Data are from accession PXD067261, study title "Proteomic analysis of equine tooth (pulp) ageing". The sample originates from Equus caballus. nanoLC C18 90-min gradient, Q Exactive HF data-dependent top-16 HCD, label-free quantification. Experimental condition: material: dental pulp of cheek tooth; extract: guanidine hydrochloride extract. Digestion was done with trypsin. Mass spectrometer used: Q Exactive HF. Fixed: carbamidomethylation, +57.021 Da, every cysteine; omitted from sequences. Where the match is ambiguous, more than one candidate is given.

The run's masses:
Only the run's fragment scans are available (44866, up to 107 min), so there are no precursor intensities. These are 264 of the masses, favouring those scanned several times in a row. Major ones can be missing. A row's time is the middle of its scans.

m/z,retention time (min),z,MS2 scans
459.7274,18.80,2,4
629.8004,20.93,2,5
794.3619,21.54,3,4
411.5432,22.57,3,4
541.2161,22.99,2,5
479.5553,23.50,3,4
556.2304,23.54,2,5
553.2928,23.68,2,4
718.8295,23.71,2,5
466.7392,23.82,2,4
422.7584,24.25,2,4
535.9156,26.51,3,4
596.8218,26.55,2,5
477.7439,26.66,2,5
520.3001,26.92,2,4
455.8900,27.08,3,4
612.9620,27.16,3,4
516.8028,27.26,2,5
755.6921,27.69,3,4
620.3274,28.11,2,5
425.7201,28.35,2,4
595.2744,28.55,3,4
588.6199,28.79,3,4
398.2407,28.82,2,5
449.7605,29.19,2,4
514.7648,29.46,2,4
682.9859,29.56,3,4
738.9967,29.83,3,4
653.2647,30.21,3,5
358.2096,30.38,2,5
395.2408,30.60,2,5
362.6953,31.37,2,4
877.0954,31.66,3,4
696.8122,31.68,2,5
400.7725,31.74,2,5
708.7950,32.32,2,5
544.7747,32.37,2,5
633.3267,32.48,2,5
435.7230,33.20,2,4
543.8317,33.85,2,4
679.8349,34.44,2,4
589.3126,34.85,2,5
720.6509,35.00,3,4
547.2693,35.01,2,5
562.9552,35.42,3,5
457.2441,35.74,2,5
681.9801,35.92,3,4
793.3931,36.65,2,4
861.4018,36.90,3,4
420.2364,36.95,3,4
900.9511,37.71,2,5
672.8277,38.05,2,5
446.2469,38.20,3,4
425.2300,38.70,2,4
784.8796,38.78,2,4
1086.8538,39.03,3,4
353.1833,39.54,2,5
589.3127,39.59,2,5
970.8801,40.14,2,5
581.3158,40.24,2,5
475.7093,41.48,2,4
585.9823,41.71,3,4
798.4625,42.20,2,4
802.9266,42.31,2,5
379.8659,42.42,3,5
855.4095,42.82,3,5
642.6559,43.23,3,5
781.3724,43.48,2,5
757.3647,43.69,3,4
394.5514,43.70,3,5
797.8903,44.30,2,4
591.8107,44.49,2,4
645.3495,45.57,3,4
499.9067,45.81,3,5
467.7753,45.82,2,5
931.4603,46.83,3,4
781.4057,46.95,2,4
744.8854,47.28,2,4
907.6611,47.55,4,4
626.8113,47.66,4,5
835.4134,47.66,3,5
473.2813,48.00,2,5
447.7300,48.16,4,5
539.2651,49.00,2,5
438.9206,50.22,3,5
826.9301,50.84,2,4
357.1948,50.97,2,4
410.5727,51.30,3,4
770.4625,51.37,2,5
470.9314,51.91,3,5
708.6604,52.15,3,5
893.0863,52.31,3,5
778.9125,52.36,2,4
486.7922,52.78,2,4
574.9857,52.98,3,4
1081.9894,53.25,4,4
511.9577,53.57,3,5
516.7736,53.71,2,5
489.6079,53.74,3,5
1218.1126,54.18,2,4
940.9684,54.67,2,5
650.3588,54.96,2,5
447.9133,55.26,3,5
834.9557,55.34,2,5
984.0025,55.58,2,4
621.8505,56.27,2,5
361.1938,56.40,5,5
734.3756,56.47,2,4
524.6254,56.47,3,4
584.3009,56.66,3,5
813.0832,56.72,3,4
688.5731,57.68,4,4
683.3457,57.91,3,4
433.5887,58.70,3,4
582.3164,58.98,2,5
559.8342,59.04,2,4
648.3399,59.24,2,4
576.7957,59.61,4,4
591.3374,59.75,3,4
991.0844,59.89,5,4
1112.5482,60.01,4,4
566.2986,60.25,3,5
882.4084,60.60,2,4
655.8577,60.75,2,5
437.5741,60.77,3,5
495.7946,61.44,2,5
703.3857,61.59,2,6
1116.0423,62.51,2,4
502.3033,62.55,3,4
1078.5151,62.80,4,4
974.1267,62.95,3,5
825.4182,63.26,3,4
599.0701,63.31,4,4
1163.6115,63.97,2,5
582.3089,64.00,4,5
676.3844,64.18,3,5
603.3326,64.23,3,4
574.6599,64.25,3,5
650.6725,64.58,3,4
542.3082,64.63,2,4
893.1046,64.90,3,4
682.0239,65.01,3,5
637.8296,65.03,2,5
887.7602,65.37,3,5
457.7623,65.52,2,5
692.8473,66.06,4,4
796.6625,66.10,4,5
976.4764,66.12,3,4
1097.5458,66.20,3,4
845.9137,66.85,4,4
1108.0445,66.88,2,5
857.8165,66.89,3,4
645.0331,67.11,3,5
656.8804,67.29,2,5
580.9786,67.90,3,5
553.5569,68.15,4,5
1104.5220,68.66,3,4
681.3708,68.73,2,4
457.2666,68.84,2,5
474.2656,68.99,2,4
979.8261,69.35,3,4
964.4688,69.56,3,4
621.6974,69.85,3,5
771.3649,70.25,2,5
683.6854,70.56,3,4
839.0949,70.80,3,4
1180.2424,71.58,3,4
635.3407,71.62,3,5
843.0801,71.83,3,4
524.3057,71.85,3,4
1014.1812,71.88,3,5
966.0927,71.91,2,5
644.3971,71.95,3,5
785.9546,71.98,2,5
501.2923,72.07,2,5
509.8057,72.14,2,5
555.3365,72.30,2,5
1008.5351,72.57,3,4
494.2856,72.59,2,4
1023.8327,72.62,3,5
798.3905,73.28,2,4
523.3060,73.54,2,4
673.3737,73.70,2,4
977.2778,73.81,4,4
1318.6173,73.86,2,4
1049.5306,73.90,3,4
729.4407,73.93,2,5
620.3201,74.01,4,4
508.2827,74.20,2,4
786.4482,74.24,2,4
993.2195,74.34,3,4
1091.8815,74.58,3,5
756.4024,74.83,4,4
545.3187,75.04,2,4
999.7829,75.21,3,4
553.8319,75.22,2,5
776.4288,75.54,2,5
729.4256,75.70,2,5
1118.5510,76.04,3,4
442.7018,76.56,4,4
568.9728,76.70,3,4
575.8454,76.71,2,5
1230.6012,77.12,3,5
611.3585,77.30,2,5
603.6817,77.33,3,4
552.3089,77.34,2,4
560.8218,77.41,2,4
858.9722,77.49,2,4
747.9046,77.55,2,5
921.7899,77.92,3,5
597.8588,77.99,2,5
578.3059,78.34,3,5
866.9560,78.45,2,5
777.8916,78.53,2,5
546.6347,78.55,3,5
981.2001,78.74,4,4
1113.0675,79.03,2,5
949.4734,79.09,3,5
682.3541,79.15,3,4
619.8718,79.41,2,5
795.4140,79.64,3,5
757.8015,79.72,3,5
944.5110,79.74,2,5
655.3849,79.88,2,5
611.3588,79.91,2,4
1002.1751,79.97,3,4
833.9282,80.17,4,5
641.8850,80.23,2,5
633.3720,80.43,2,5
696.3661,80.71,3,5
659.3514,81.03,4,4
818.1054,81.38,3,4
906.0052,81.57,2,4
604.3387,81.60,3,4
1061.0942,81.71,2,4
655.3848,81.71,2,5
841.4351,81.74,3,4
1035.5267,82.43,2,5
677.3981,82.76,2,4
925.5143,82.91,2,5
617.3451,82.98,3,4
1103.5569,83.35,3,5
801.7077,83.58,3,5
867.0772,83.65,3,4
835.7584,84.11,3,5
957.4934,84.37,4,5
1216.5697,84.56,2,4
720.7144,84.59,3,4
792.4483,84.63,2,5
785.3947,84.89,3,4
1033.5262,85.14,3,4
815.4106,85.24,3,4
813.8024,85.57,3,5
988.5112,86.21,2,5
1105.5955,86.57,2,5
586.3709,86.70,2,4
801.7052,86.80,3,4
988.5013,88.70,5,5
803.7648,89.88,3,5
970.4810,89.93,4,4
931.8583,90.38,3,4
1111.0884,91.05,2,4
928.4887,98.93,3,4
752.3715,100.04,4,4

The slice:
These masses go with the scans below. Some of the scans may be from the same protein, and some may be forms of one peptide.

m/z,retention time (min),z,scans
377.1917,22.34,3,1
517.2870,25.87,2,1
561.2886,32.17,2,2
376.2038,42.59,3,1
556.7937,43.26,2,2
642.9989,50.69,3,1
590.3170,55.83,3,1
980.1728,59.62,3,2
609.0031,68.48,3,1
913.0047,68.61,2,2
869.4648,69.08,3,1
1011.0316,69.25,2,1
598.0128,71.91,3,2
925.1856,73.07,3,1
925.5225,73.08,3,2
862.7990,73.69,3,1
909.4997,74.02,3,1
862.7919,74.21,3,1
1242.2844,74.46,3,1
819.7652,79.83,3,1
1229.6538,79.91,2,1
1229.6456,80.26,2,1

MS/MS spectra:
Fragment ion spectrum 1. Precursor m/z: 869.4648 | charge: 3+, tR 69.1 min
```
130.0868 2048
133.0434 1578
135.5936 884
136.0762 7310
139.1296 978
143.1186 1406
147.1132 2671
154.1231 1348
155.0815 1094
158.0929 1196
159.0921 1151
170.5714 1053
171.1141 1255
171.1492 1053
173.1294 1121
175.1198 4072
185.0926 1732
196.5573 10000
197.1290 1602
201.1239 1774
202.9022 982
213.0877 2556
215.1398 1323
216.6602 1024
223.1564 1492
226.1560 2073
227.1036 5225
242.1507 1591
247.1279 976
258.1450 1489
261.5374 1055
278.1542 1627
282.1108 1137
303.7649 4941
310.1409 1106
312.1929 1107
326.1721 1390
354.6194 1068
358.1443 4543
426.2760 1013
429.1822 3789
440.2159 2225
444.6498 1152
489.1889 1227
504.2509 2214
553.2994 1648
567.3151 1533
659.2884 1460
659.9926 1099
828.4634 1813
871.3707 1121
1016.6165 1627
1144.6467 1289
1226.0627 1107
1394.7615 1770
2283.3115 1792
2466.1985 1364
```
Fragment assignments: y1-NH3 = 130.0868 | y1 = 147.1132 | y2 = 278.1542 | b3 = 358.1443 | b4 = 489.1889 | y4 = 504.2509 | b6 = 659.2884 | y7 = 828.4634 | b8 = 871.3707 | y12 = 1394.7615
Candidate: MPEMAVPDVQLPEVQLPKVPEMK via the M+1 peak
Certainty: 0.90
Other candidates: nothing close

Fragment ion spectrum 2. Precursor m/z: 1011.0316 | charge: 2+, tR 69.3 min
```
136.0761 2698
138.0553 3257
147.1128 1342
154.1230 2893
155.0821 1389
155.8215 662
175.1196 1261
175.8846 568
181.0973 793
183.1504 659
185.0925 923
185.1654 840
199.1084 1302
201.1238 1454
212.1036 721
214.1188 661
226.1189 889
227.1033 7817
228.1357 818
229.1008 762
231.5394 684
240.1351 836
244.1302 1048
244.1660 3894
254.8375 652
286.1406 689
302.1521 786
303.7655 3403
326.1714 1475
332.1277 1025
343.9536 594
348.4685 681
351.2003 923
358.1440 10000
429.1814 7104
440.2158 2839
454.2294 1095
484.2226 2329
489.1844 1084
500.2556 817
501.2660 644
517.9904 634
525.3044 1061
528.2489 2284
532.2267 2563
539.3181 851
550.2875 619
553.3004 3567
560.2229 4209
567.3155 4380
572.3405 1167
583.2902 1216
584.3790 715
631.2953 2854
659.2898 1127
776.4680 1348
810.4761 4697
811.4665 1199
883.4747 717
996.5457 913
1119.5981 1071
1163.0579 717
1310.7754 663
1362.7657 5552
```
Fragment assignments: y1 = 147.1128 | b2 = 229.1008 | y2 = 244.1660 | int. MAV = 302.1521 | int. PEV = 326.1714 | int. EMA = 332.1277 | b3 = 358.1440 | int. PEMA = 429.1814 | int. PDVQ = 440.2158 | int. PEVQ = 454.2294 | b4 = 489.1844 | int. PEMAV = 528.2489 | a5 = 532.2267 | int. PDVQL = 553.3004 | b5 = 560.2229 | int. PEVQL = 567.3155 | y5 = 584.3790 | a6 = 631.2953 | b6 = 659.2898 | y7 = 810.4761 | y12 = 1362.7657
Candidate: MPEMAVPDVQLPEVQLPK
Certainty: 0.99
Other candidates: nothing close

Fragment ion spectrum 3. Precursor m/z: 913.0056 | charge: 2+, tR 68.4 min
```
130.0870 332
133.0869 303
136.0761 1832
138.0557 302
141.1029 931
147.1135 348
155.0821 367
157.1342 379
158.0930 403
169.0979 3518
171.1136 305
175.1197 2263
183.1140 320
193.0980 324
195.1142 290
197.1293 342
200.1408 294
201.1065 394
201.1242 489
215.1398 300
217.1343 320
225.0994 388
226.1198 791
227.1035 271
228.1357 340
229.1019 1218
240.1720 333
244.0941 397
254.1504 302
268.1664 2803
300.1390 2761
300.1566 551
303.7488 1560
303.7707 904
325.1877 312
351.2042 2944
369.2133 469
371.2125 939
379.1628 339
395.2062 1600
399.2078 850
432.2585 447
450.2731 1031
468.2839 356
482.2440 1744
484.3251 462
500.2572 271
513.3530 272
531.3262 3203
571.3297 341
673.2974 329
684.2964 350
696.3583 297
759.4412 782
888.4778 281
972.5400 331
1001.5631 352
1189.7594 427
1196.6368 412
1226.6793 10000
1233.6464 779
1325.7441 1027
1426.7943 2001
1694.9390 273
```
Fragment assignments: int. PA-CO = 141.1029 | y1-NH3 = 158.0930 | int. PA = 169.0979 | int. AV = 171.1136 | y1 = 175.1197 | int. VT-H2O = 183.1140 | int. VP = 197.1293 | a2 = 201.1065 | int. VT = 201.1242 | int. PQ = 226.1198 | b2 = 229.1019 | int. PAV = 268.1664 | b3 = 300.1390 | int. VPQ = 325.1877 | int. PAVT = 369.2133 | a4 = 371.2125 | b4 = 399.2078 | y4 = 432.2585 | int. PAVTV = 468.2839 | b5-H2O = 482.2440 | b5 = 500.2572 | y5 = 531.3262 | int. PQLELD = 696.3583 | y7 = 759.4412 | y8 = 888.4778 | y9 = 1001.5631 | y11 = 1226.6793 | y12 = 1325.7441 | y13 = 1426.7943
Candidate: MPAVTVPQLELDVGLSR
Certainty: 0.99
Other candidates: nothing close

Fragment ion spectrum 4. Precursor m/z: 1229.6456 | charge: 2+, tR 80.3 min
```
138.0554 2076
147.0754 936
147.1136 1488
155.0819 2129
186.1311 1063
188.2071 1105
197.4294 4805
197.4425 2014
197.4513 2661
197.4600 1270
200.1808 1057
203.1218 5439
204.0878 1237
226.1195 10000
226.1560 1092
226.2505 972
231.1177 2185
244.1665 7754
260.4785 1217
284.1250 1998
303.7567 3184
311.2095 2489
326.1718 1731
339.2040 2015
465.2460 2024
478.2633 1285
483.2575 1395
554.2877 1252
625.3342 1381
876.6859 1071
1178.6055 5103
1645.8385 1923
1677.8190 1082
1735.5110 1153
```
Fragment assignments: y1 = 147.1136 | a2 = 203.1218 | int. PGA = 226.1195 | y2-H2O = 226.1560 | b2 = 231.1177 | y2 = 244.1665 | int. PAD = 284.1250 | int. PID = 326.1718 | int. PGAL = 339.2040 | y4 = 478.2633 | int. PGALGS = 483.2575 | y5 = 625.3342 | y10 = 1178.6055 | y15 = 1645.8385
Candidate: MVVPGALGSPADLAPIDVEFSFPK via the M+1 peak
Certainty: 0.90
Other candidates: nothing close

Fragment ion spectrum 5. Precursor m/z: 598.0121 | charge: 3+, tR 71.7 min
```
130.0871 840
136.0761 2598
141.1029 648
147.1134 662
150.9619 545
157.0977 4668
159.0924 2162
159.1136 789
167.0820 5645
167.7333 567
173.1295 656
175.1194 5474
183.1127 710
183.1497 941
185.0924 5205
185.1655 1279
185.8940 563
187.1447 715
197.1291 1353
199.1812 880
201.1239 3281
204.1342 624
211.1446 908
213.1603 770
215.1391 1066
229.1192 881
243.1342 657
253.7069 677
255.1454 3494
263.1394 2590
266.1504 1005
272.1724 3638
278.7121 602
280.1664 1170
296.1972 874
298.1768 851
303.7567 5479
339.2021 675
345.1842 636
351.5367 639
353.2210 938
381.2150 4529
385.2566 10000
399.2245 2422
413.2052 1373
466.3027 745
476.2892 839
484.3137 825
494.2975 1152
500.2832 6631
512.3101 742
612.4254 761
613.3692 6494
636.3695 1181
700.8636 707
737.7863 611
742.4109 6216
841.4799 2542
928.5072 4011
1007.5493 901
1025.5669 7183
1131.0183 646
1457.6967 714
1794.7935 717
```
Fragment assignments: b2 = 157.0977 | int. PS-H2O = 167.0820 | int. SL-CO = 173.1295 | y1 = 175.1194 | int. SL-H2O = 183.1127 | int. LP-CO = 183.1497 | int. PS = 185.0924 | int. LT-CO = 187.1447 | int. VP = 197.1291 | int. SL = 201.1239 | int. LP = 211.1446 | int. LT = 215.1391 | int. VE = 229.1192 | int. EL = 243.1342 | y2-NH3 = 255.1454 | y2 = 272.1724 | int. PSL-H2O = 280.1664 | int. PSL = 298.1768 | b4 = 353.2210 | y3 = 385.2566 | int. PSLT = 399.2245 | int. PSVE = 413.2052 | y4 = 500.2832 | int. PSLTL = 512.3101 | y5 = 613.3692 | b7-H2O = 636.3695 | y6 = 742.4109 | y7 = 841.4799 | y8 = 928.5072 | y9-H2O = 1007.5493 | y9 = 1025.5669
Candidate: VGVPSLTLPSVELDLPR
Certainty: 0.99
Other candidates: nothing close

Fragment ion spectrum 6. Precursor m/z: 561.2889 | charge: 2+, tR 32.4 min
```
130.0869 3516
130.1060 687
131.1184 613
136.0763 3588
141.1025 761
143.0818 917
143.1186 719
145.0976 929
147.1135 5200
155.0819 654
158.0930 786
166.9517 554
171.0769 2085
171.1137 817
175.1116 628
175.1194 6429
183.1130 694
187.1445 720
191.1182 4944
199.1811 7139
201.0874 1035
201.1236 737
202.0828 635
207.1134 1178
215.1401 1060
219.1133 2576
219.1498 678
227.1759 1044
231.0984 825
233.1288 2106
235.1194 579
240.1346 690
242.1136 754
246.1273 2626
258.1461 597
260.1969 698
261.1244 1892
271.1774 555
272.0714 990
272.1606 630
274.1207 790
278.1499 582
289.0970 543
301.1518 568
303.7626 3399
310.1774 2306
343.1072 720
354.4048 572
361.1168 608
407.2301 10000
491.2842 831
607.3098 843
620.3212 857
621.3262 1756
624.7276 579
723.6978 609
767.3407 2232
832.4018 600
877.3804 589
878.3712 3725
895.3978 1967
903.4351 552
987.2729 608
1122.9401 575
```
Fragment assignments: y1-NH3 = 130.0869 | imm Y = 136.0763 | y1 = 147.1135 | a2 = 199.1811 | int. AE = 201.0874 | b2 = 227.1759 | int. PY-CO = 233.1288 | int. PY = 261.1244 | int. QC = 289.0970 | y2 = 310.1774 | int. CAE-H2O = 343.1072 | int. CAE = 361.1168 | y3 = 407.2301 | y5 = 607.3098 | y6 = 767.3407 | y7-NH3 = 878.3712 | y7 = 895.3978
Candidate: LLQCAEPYK
Certainty: 0.99
Other candidates: nothing close

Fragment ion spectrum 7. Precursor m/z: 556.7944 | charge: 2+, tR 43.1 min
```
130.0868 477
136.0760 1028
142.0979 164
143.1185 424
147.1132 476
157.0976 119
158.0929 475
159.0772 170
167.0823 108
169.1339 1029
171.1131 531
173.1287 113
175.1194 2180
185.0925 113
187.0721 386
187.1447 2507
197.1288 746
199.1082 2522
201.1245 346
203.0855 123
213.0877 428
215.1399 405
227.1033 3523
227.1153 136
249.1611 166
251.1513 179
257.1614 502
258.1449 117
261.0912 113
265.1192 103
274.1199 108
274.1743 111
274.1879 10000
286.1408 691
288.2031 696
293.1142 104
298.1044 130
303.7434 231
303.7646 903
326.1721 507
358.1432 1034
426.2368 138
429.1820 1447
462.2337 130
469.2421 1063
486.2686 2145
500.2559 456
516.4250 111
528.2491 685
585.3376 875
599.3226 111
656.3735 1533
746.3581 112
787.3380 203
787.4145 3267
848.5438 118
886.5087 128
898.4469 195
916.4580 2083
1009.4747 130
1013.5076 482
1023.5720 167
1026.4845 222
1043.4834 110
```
Fragment assignments: int. AV-CO = 143.1185 | y1-NH3 = 158.0929 | a2 = 169.1339 | int. AV = 171.1131 | y1 = 175.1194 | int. PD-CO = 185.0925 | b2 = 197.1288 | int. PE-CO = 199.1082 | int. MA = 203.0855 | int. PD = 213.0877 | int. PE = 227.1033 | y2-NH3 = 257.1614 | int. EM = 261.0912 | y2 = 274.1879 | b3 = 326.1721 | int. PEM = 358.1432 | int. PEMA = 429.1820 | y4-NH3 = 469.2421 | y4 = 486.2686 | a5 = 500.2559 | b5 = 528.2491 | y5 = 585.3376 | y6 = 656.3735 | y7 = 787.4145 | y8-H2O = 898.4469 | y8 = 916.4580 | y9 = 1013.5076
Candidate: VPEMAVPDVR
Certainty: 0.99
Other candidates: nothing close

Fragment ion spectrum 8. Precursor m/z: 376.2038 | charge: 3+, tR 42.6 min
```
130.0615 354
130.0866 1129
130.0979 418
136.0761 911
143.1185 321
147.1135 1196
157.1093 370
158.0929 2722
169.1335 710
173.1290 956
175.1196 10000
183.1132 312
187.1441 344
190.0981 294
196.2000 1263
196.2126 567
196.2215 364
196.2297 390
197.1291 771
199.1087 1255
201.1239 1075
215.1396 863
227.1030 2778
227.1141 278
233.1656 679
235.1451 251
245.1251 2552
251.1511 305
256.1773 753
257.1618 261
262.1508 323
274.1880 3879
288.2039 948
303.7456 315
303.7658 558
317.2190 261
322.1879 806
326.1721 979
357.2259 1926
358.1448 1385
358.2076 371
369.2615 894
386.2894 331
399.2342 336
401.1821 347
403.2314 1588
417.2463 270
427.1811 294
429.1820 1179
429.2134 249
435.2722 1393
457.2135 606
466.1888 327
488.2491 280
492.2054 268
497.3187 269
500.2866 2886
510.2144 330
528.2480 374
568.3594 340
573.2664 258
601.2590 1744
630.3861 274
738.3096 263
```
Fragment assignments: y1-H2O = 157.1093 | y1-NH3 = 158.0929 | a2 = 169.1335 | y1 = 175.1196 | b2 = 197.1291 | int. PE-CO = 199.1087 | int. PE = 227.1030 | y2-H2O = 256.1773 | y2-NH3 = 257.1618 | y2 = 274.1880 | b3 = 326.1721 | int. PEM = 358.1448 | y3 = 403.2314 | int. PEMA = 429.1820 | b4 = 457.2135 | y4 = 500.2866 | b5 = 528.2480
Candidate: VPEMAVPEVR
Certainty: 0.99
Other candidates: nothing close

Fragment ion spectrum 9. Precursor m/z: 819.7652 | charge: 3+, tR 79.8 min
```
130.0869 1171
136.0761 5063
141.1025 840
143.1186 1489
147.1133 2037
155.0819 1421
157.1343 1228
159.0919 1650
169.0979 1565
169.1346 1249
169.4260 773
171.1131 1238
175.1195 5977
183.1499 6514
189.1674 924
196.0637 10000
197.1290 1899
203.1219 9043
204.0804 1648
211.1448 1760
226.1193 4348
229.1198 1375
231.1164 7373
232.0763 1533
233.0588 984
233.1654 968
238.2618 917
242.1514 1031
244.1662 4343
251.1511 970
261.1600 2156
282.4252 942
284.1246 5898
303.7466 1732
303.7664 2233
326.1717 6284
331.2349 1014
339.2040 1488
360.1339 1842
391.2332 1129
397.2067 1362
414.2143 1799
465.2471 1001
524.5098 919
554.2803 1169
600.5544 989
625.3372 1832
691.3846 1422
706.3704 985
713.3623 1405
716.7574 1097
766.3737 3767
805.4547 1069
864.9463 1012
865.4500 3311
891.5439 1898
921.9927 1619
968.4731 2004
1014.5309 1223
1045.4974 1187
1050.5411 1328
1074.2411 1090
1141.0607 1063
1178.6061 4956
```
Fragment assignments: y1-NH3 = 130.0869 | y1 = 147.1133 | a2 = 203.1219 | int. PGA = 226.1193 | b2 = 231.1164 | int. GAL = 242.1514 | y2 = 244.1662 | int. PAD = 284.1246 | int. PID = 326.1717 | int. PGAL = 339.2040 | y3 = 391.2332 | int. PADL = 397.2067 | int. PIDVE = 554.2803 | y5 = 625.3372 | y8 = 968.4731 | y10 = 1178.6061
Candidate: MVVPGALGSPADLAPIDVEFSFPK
Certainty: 0.90
Other candidates: nothing close

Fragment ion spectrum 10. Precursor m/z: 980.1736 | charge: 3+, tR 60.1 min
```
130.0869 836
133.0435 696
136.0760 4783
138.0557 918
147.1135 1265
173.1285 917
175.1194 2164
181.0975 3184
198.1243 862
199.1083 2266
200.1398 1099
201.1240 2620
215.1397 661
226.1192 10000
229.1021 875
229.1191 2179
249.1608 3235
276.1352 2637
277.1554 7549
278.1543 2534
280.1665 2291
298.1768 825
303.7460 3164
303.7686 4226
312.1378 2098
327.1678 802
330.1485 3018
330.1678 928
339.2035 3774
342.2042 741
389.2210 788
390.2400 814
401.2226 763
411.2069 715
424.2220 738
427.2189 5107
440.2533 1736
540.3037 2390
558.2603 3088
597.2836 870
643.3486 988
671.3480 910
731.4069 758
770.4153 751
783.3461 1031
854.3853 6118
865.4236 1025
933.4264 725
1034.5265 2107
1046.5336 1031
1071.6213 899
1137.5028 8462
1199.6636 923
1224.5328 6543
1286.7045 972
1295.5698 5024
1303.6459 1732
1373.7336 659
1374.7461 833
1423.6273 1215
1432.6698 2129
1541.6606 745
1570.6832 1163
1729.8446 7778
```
Fragment assignments: y1-NH3 = 130.0869 | y1 = 147.1135 | b2 = 229.1021 | y2 = 278.1543 | int. PTV-H2O = 280.1665 | int. PTV = 298.1768 | b3-H2O = 312.1378 | int. TPQ = 327.1678 | b3 = 330.1485 | int. TVE = 330.1678 | int. PQL = 339.2035 | int. VEI = 342.2042 | b4-H2O = 411.2069 | int. PTVE = 427.2189 | int. TPQL = 440.2533 | int. PTVEI = 540.3037 | b5 = 558.2603 | a6 = 643.3486 | b6 = 671.3480 | b7 = 770.4153 | y16 2+ = 865.4236 | y19 2+ = 1034.5265 | y9 = 1046.5336 | y12 = 1303.6459 | y13 = 1432.6698 | y16 = 1729.8446
Candidate: MPTVEIVTPQLPTVEAGEGRPEVTEMK
Certainty: 0.90
Other candidates: nothing close

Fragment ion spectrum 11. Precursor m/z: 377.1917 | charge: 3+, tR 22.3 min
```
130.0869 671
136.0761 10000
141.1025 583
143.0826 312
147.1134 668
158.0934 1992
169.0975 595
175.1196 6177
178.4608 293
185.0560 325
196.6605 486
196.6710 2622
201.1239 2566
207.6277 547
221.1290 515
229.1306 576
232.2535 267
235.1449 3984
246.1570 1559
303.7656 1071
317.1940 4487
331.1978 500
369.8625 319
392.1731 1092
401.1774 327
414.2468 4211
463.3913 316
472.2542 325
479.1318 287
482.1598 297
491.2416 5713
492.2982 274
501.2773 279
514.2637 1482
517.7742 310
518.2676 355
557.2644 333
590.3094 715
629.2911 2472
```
Fragment assignments: int. PA-CO = 141.1025 | int. AA = 143.0826 | y1-NH3 = 158.0934 | int. PA = 169.0975 | y1 = 175.1196 | a2 = 201.1239 | y4 2+ = 207.6277 | y2-NH3 = 229.1306 | y2 = 246.1570 | y3 = 317.1940 | int. RED = 401.1774 | y4 = 414.2468 | y5 = 501.2773 | b4 = 514.2637 | b5 = 629.2911
Candidate: DLREDSPAAR
Certainty: 0.99
Other candidates: nothing close

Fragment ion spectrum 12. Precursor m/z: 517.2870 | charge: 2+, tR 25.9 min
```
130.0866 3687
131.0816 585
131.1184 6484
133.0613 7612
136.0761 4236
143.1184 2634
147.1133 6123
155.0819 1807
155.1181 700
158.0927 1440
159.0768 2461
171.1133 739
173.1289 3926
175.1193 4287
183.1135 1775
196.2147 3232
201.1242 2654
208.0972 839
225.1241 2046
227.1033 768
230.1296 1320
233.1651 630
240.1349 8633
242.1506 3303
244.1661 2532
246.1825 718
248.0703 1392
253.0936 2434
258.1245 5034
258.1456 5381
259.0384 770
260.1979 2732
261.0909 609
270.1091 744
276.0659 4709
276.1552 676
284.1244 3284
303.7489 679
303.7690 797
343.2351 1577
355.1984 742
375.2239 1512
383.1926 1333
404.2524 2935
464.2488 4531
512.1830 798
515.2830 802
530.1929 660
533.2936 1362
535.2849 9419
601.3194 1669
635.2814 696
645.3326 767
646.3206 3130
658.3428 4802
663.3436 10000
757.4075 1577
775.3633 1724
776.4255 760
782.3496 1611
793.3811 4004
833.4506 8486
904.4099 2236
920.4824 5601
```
Fragment assignments: y1-NH3 = 158.0927 | a2 = 173.1289 | y1 = 175.1193 | b2-H2O = 183.1135 | b2 = 201.1242 | b3-H2O = 240.1349 | b3 = 258.1456 | y4 = 464.2488 | y5 = 535.2849 | y6-H2O = 645.3326 | y6-NH3 = 646.3206 | y6 = 663.3436 | y7 = 776.4255 | y8 = 833.4506 | y9 = 920.4824
Candidate: LSGLQASTTR
Certainty: 0.99
Other candidates: nothing close
Apparently also in the isolation window: DCVGPEVEK (2+), giving y1 = 147.1133 | b2 = 276.0659 | y2 = 276.1552 | y3 = 375.2239 | y5 = 601.3194 | y6 = 658.3428 | y7 = 757.4075

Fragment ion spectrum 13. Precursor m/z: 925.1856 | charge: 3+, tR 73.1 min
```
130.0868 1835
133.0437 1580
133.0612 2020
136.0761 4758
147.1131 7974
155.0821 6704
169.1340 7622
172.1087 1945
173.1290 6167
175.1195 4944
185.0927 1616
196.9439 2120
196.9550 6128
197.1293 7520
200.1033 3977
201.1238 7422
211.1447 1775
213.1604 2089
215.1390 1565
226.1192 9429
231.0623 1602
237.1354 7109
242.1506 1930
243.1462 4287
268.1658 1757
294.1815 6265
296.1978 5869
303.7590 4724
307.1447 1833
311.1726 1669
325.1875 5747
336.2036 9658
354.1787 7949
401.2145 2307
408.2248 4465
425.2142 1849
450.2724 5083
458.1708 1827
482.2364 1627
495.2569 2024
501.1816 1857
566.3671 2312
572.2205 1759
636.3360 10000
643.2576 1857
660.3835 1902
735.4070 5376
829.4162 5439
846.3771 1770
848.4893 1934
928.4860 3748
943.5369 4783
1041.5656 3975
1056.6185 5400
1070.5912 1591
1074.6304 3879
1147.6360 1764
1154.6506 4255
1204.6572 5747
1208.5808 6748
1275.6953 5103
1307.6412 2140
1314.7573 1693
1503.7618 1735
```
Fragment assignments: y1-NH3 = 130.0868 | y1 = 147.1131 | y3 2+ = 197.1293 | int. AAG = 200.1033 | int. PGA = 226.1192 | b2 = 237.1354 | int. LPG = 268.1658 | y2 = 294.1815 | int. VPQ = 325.1875 | b3 = 336.2036 | int. PGAQ = 354.1787 | int. PGAQA = 425.2142 | y4 = 450.2724 | y6 = 636.3360 | b6 = 660.3835 | y7 = 735.4070 | y8 = 848.4893 | b9-H2O = 943.5369 | b10-H2O = 1056.6185 | b10 = 1074.6304 | y11 = 1147.6360 | b11-NH3 = 1154.6506 | y12 = 1204.6572 | y13 = 1275.6953
Candidate: VHVPQVTLSLPGAQAAGGELLVGEGVFK
Certainty: 0.99
Other candidates: nothing close

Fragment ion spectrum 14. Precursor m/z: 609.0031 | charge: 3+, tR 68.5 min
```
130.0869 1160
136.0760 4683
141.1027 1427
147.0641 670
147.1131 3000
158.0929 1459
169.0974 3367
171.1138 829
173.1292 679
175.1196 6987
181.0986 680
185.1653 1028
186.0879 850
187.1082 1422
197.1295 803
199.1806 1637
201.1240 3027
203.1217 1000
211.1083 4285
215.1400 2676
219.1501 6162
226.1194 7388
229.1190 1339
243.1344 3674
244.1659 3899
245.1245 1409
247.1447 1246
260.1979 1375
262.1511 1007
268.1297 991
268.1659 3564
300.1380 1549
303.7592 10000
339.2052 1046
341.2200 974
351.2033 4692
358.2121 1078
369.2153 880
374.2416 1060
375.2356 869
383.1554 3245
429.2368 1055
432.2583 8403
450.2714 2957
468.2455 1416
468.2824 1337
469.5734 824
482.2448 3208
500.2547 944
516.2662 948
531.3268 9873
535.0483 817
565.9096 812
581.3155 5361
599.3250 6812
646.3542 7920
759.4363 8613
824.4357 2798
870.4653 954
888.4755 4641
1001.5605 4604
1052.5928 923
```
The same neutral mass as scan 3, in a different charge state and at about the same time. Recurring here: scan 3's b3, b5, y1, y4, y5, y7, y8 and y9.
Fragment assignments: int. PA-CO = 141.1027 | y1-NH3 = 158.0929 | int. PA = 169.0974 | int. AV = 171.1138 | int. VT-CO = 173.1292 | y1 = 175.1196 | int. VP = 197.1295 | int. VT = 201.1240 | int. LE-CO = 215.1400 | int. PQ = 226.1194 | int. LD = 229.1190 | int. LE = 243.1344 | y2-NH3 = 245.1245 | y2 = 262.1511 | int. PAV = 268.1659 | b3 = 300.1380 | int. PQL = 339.2052 | y3-NH3 = 358.2121 | int. PAVT = 369.2153 | y3 = 375.2356 | y4 = 432.2583 | int. PQLE = 468.2455 | int. PAVTV = 468.2824 | b5-H2O = 482.2448 | b5 = 500.2547 | y5 = 531.3268 | b6-H2O = 581.3155 | b6 = 599.3250 | y6 = 646.3542 | y7 = 759.4363 | b8 = 824.4357 | y8-H2O = 870.4653 | y8 = 888.4755 | y9 = 1001.5605
Candidate: MPAVTVPQLELDVGLSR
Certainty: 0.99
Other candidates: nothing close

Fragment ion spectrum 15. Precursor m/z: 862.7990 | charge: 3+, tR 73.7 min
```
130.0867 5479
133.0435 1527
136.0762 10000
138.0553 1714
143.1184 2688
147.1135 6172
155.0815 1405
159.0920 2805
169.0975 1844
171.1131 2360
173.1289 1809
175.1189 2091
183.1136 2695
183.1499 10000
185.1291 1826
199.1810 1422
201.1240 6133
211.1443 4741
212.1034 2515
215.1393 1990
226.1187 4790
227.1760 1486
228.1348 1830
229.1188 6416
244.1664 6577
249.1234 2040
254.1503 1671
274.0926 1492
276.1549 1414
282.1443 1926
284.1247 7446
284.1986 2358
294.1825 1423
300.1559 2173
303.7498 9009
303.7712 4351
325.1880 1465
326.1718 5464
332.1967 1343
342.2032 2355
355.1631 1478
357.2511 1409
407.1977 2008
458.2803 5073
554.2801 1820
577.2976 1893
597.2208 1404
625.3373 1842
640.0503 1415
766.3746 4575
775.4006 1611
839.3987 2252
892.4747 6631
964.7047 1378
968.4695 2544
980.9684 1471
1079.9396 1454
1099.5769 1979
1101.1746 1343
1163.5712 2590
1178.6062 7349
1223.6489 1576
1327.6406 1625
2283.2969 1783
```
Fragment assignments: y1-NH3 = 130.0867 | y1 = 147.1135 | int. PGA = 226.1187 | y2 = 244.1664 | int. VPG = 254.1503 | int. PAD = 284.1247 | int. ADL = 300.1559 | int. VPGA = 325.1880 | int. PID = 326.1718 | b7 2+ = 342.2032 | b4 = 458.2803 | int. PIDVE = 554.2801 | y5 = 625.3373 | y8 = 968.4695 | y10 = 1178.6062 | b13 = 1223.6489
Candidate: KMVVPGALGSPADLAPIDVEFSFPK via the M+1 peak
Certainty: 0.90
Other candidates: nothing close

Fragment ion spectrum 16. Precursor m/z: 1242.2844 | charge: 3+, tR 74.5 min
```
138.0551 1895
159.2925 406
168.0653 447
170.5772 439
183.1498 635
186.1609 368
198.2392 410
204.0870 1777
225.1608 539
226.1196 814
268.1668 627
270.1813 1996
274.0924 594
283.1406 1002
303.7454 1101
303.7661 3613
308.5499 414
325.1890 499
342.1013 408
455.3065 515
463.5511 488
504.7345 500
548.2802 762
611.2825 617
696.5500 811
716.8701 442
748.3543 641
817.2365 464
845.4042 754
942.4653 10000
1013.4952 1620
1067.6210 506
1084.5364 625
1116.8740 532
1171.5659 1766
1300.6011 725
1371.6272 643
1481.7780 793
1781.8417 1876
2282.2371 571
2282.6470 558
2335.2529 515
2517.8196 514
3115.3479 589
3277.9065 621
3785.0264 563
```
Fragment assignments: int. PQ = 226.1196 | int. PLG = 268.1668 | int. PGQ = 283.1406 | y6 = 548.2802 | y8 = 748.3543 | y9 = 845.4042 | y10 = 942.4653 | y11 = 1013.4952 | y12 = 1084.5364 | y13 = 1171.5659 | y14 = 1300.6011 | y15 = 1371.6272 | y19 = 1781.8417
Candidate: MPLGISLPQVELASFGEATPGQQAESAAPPAEGTAGSR via the M+2 peak
Certainty: 0.55
Other candidates: MPLGISLPQ[+0.9840]VELASFGEATPGQQAESAAPPAEGTAGSR via the M+1 peak, probability 0.30
The 1 Da shift has two readings: isotope or deamidation.

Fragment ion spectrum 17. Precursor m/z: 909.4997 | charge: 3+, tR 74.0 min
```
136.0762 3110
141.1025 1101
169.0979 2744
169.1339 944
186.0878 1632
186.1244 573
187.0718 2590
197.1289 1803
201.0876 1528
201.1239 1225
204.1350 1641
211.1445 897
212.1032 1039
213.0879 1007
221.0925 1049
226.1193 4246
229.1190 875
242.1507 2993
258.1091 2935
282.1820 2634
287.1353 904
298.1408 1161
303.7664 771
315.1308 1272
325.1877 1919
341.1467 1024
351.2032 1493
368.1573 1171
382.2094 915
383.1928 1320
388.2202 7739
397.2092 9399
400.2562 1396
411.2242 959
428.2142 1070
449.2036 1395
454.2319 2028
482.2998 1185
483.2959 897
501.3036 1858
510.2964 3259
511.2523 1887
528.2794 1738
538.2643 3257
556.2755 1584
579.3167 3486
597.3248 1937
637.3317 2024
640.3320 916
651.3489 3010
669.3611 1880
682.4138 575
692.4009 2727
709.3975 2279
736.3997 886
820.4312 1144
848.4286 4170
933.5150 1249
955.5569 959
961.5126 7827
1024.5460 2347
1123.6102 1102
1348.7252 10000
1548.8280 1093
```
Fragment assignments: b3 = 186.0878 | y2-H2O = 186.1244 | y2 = 204.1350 | y5-H2O 2+ = 242.1507 | int. AGE = 258.1091 | int. LPA = 282.1820 | a4 = 287.1353 | b4 = 315.1308 | int. PQV = 325.1877 | b5-H2O = 368.1573 | y4 = 388.2202 | int. PALD = 397.2092 | y5-H2O = 483.2959 | y5 = 501.3036 | int. PALDL = 510.2964 | a7 = 528.2794 | b7-H2O = 538.2643 | b7 = 556.2755 | int. PALDLS = 597.3248 | int. PQVSLD = 640.3320 | b8-H2O = 651.3489 | b8 = 669.3611 | y7 = 709.3975 | y10 = 1024.5460 | y11 = 1123.6102 | y13 = 1348.7252 | y15 = 1548.8280
Candidate: GAGEAGLLPALDLSIPQVSLDAHLPSGK
Certainty: 0.90
Other candidates: nothing close

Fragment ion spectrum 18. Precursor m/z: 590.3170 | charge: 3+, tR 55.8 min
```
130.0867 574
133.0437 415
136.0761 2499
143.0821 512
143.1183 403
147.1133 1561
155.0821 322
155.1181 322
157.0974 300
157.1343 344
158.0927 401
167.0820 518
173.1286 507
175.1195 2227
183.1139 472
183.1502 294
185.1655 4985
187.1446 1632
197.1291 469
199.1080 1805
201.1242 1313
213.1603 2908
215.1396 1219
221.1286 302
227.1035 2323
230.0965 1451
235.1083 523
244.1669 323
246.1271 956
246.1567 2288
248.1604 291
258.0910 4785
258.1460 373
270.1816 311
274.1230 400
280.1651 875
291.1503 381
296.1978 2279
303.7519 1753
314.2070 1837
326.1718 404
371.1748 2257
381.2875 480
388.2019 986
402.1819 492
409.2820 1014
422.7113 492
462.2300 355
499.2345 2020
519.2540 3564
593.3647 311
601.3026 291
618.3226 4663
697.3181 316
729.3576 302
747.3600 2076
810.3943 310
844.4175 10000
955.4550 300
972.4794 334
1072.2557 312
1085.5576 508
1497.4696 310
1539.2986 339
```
Fragment assignments: imm C(cam) = 133.0437 | int. VG = 157.0974 | y1-NH3 = 158.0927 | int. VT-CO = 173.1286 | y1 = 175.1195 | int. VT-H2O = 183.1139 | a2 = 185.1655 | int. TL-CO = 187.1446 | int. TL-H2O = 197.1291 | int. PE-CO = 199.1080 | int. VT = 201.1242 | b2 = 213.1603 | int. TL = 215.1396 | int. PE = 227.1035 | int. PC-CO = 230.0965 | int. CL-CO = 246.1271 | y2 = 246.1567 | int. PC = 258.0910 | int. CL = 274.1230 | b3-H2O = 296.1978 | b3 = 314.2070 | int. PEV = 326.1718 | int. LPC = 371.1748 | int. CLQ = 402.1819 | b4-H2O = 409.2820 | y8 2+ = 422.7113 | y4 = 462.2300 | int. PCLQ = 499.2345 | y5 = 519.2540 | y6-NH3 = 601.3026 | y6 = 618.3226 | y7-H2O = 729.3576 | y7 = 747.3600 | y8 = 844.4175 | y9-NH3 = 955.4550 | y9 = 972.4794 | y10 = 1085.5576
Candidate: LVTLPCLQPEVGSEAR
Certainty: 0.99
Other candidates: nothing close

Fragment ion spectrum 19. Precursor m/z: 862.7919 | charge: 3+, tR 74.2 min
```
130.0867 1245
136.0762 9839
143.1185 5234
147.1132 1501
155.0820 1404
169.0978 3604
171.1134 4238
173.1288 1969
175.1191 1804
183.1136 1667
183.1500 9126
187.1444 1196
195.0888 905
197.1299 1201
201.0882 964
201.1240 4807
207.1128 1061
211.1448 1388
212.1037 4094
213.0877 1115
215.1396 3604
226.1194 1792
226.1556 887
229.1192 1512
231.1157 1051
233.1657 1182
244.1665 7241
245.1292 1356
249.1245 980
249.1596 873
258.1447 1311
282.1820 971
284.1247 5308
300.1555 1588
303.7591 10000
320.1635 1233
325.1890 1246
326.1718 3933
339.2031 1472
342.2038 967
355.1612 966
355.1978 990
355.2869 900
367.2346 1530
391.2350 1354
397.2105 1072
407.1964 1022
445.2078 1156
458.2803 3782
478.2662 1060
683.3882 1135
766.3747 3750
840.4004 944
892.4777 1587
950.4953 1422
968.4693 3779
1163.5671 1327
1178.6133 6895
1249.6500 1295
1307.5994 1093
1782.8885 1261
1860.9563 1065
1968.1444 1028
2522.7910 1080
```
Fragment assignments: y1-NH3 = 130.0867 | y1 = 147.1132 | int. PGA = 226.1194 | y2-H2O = 226.1556 | y2 = 244.1665 | int. LGS = 258.1447 | int. LAP = 282.1820 | int. PAD = 284.1247 | int. ADL = 300.1555 | int. VPGA = 325.1890 | int. PID = 326.1718 | int. PGAL = 339.2031 | b7 2+ = 342.2038 | int. LGSP = 355.1978 | y3 = 391.2350 | int. PADL = 397.2105 | b4 = 458.2803 | y4 = 478.2662 | b7 = 683.3882 | y8 = 968.4693 | y10 = 1178.6133 | y11 = 1249.6500
Candidate: KMVVPGALGSPADLAPIDVEFSFPK via the M+1 peak
Certainty: 0.90
Other candidates: nothing close

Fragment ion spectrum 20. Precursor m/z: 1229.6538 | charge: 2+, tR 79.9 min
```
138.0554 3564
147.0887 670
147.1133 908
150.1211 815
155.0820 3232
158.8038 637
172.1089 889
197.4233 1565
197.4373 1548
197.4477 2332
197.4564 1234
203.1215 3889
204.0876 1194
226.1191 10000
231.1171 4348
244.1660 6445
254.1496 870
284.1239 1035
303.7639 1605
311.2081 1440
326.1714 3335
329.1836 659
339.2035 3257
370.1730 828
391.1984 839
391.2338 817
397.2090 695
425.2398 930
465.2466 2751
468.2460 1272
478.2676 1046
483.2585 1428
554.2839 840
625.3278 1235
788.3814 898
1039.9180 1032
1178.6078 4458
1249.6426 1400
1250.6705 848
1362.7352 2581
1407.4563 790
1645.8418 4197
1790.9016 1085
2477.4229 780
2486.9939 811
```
Fragment assignments: y1 = 147.1133 | a2 = 203.1215 | int. PGA = 226.1191 | b2 = 231.1171 | y2 = 244.1660 | int. VPG = 254.1496 | int. PAD = 284.1239 | int. PID = 326.1714 | int. ALGS = 329.1836 | int. PGAL = 339.2035 | y3 = 391.2338 | int. PADL = 397.2090 | int. PIDV = 425.2398 | int. PADLA = 468.2460 | y4 = 478.2676 | int. PGALGS = 483.2585 | int. PIDVE = 554.2839 | y5 = 625.3278 | y10 = 1178.6078 | y11 = 1249.6426 | y12 = 1362.7352 | y15 = 1645.8418
Candidate: MVVPGALGSPADLAPIDVEFSFPK via the M+1 peak
Certainty: 0.90
Other candidates: nothing close

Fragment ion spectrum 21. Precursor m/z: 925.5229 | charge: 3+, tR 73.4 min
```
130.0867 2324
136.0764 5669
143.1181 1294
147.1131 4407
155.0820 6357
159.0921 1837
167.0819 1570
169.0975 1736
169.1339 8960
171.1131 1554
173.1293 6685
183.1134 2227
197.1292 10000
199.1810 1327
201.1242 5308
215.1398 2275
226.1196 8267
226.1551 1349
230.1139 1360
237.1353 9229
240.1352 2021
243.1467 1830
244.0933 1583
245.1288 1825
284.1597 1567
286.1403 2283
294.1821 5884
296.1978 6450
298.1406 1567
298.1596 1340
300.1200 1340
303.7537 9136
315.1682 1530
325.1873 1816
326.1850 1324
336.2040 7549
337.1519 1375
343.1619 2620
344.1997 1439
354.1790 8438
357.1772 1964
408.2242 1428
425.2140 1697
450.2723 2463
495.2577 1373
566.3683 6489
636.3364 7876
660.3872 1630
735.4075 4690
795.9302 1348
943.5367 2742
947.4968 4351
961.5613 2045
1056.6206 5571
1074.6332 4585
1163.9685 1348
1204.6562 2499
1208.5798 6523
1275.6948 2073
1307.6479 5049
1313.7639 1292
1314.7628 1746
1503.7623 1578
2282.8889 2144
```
Fragment assignments: y1-NH3 = 130.0867 | y1 = 147.1131 | y3 2+ = 197.1292 | int. PGA = 226.1196 | b2 = 237.1353 | int. GGE = 244.0933 | int. VGE = 286.1403 | y2 = 294.1821 | int. VPQ = 325.1873 | b3 = 336.2040 | int. VGEG = 343.1619 | int. PGAQ = 354.1790 | int. GGEL = 357.1772 | int. PGAQA = 425.2140 | y4 = 450.2723 | y6 = 636.3364 | b6 = 660.3872 | y7 = 735.4075 | b9-H2O = 943.5367 | b10-H2O = 1056.6206 | b10 = 1074.6332 | y12 = 1204.6562 | y13 = 1275.6948
Candidate: VHVPQVTLSLPGAQAAGGELLVGEGVFK via the M+1 peak
Certainty: 0.90
Other candidates: nothing close

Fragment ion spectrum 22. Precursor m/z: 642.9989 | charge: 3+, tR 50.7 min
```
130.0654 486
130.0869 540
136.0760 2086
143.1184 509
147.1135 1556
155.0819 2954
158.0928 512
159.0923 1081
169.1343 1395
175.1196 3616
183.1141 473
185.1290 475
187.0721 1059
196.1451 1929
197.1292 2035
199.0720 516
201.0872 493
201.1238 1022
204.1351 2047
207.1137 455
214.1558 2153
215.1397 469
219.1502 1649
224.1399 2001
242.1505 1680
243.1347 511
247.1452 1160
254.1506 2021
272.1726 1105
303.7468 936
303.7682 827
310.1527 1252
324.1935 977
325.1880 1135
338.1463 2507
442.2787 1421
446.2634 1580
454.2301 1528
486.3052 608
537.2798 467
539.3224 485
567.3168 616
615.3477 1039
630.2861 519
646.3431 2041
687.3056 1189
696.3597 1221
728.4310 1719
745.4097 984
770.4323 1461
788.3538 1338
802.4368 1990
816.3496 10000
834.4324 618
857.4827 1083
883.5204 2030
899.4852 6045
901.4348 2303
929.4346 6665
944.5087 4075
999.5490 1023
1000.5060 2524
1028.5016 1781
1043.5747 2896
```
Fragment assignments: y1-NH3 = 130.0869 | y1 = 147.1135 | y2 = 204.1351 | int. VPG = 254.1506 | int. PGVA = 325.1880 | y4 = 446.2634 | int. PGVAE = 454.2301 | int. PGVAEL = 567.3168 | b6 = 630.2861 | y6 = 646.3431 | b7 = 687.3056 | y7 = 745.4097 | a8 = 788.3538 | y8 = 802.4368 | b8 = 816.3496 | y9 = 899.4852 | a9 = 901.4348 | b9 = 929.4346 | a10 = 1000.5060 | b10 = 1028.5016
Candidate: GRDTEAGELVPGVAELEGK
Certainty: 0.99
Other candidates: nothing close

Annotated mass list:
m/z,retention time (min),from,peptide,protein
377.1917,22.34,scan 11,DLREDSPAAR,PRX
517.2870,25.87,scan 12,LSGLQASTTR,PRX
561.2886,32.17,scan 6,LLQCAEPYK,PRX
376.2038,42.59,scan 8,VPEMAVPEVR,PRX
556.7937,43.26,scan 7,VPEMAVPDVR,PRX
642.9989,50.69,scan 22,GRDTEAGELVPGVAELEGK,PRX
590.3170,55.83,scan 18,LVTLPCLQPEVGSEAR,PRX
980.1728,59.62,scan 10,MPTVEIVTPQLPTVEAGEGRPEVTEMK,PRX
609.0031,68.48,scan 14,MPAVTVPQLELDVGLSR,PRX
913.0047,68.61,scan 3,MPAVTVPQLELDVGLSR,PRX
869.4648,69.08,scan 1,MPEMAVPDVQLPEVQLPKVPEMK via the M+1 peak,PRX
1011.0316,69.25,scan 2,MPEMAVPDVQLPEVQLPK,PRX
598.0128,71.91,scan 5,VGVPSLTLPSVELDLPR,PRX
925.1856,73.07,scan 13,VHVPQVTLSLPGAQAAGGELLVGEGVFK,PRX
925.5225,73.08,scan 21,VHVPQVTLSLPGAQAAGGELLVGEGVFK via the M+1 peak,PRX
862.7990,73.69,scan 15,KMVVPGALGSPADLAPIDVEFSFPK via the M+1 peak,PRX
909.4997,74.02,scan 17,GAGEAGLLPALDLSIPQVSLDAHLPSGK,PRX
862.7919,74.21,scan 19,KMVVPGALGSPADLAPIDVEFSFPK via the M+1 peak,PRX
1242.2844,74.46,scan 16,MPLGISLPQVELASFGEATPGQQAESAAPPAEGTAGSR via the M+2 peak (uncertain),PRX
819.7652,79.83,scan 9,MVVPGALGSPADLAPIDVEFSFPK,PRX
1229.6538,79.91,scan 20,MVVPGALGSPADLAPIDVEFSFPK via the M+1 peak,PRX
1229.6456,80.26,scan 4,MVVPGALGSPADLAPIDVEFSFPK via the M+1 peak,PRX

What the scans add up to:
- Scans 1, 2, 3, 4, 5, 6, 7, 8, 9, 10, 11, 12, 13, 14, 15, 16, 17, 18, 19, 20, 21 and 22: 17 peptides of Periaxin (PRX, A0A3Q2I4C1). These scans cover residues 46-55, 83-91, 139-163, 479-488, 656-678, 692-701, 791-823, 858-884, 939-966, 990-1008, 1083-1092 and 1105-1187 of its 1417 residues.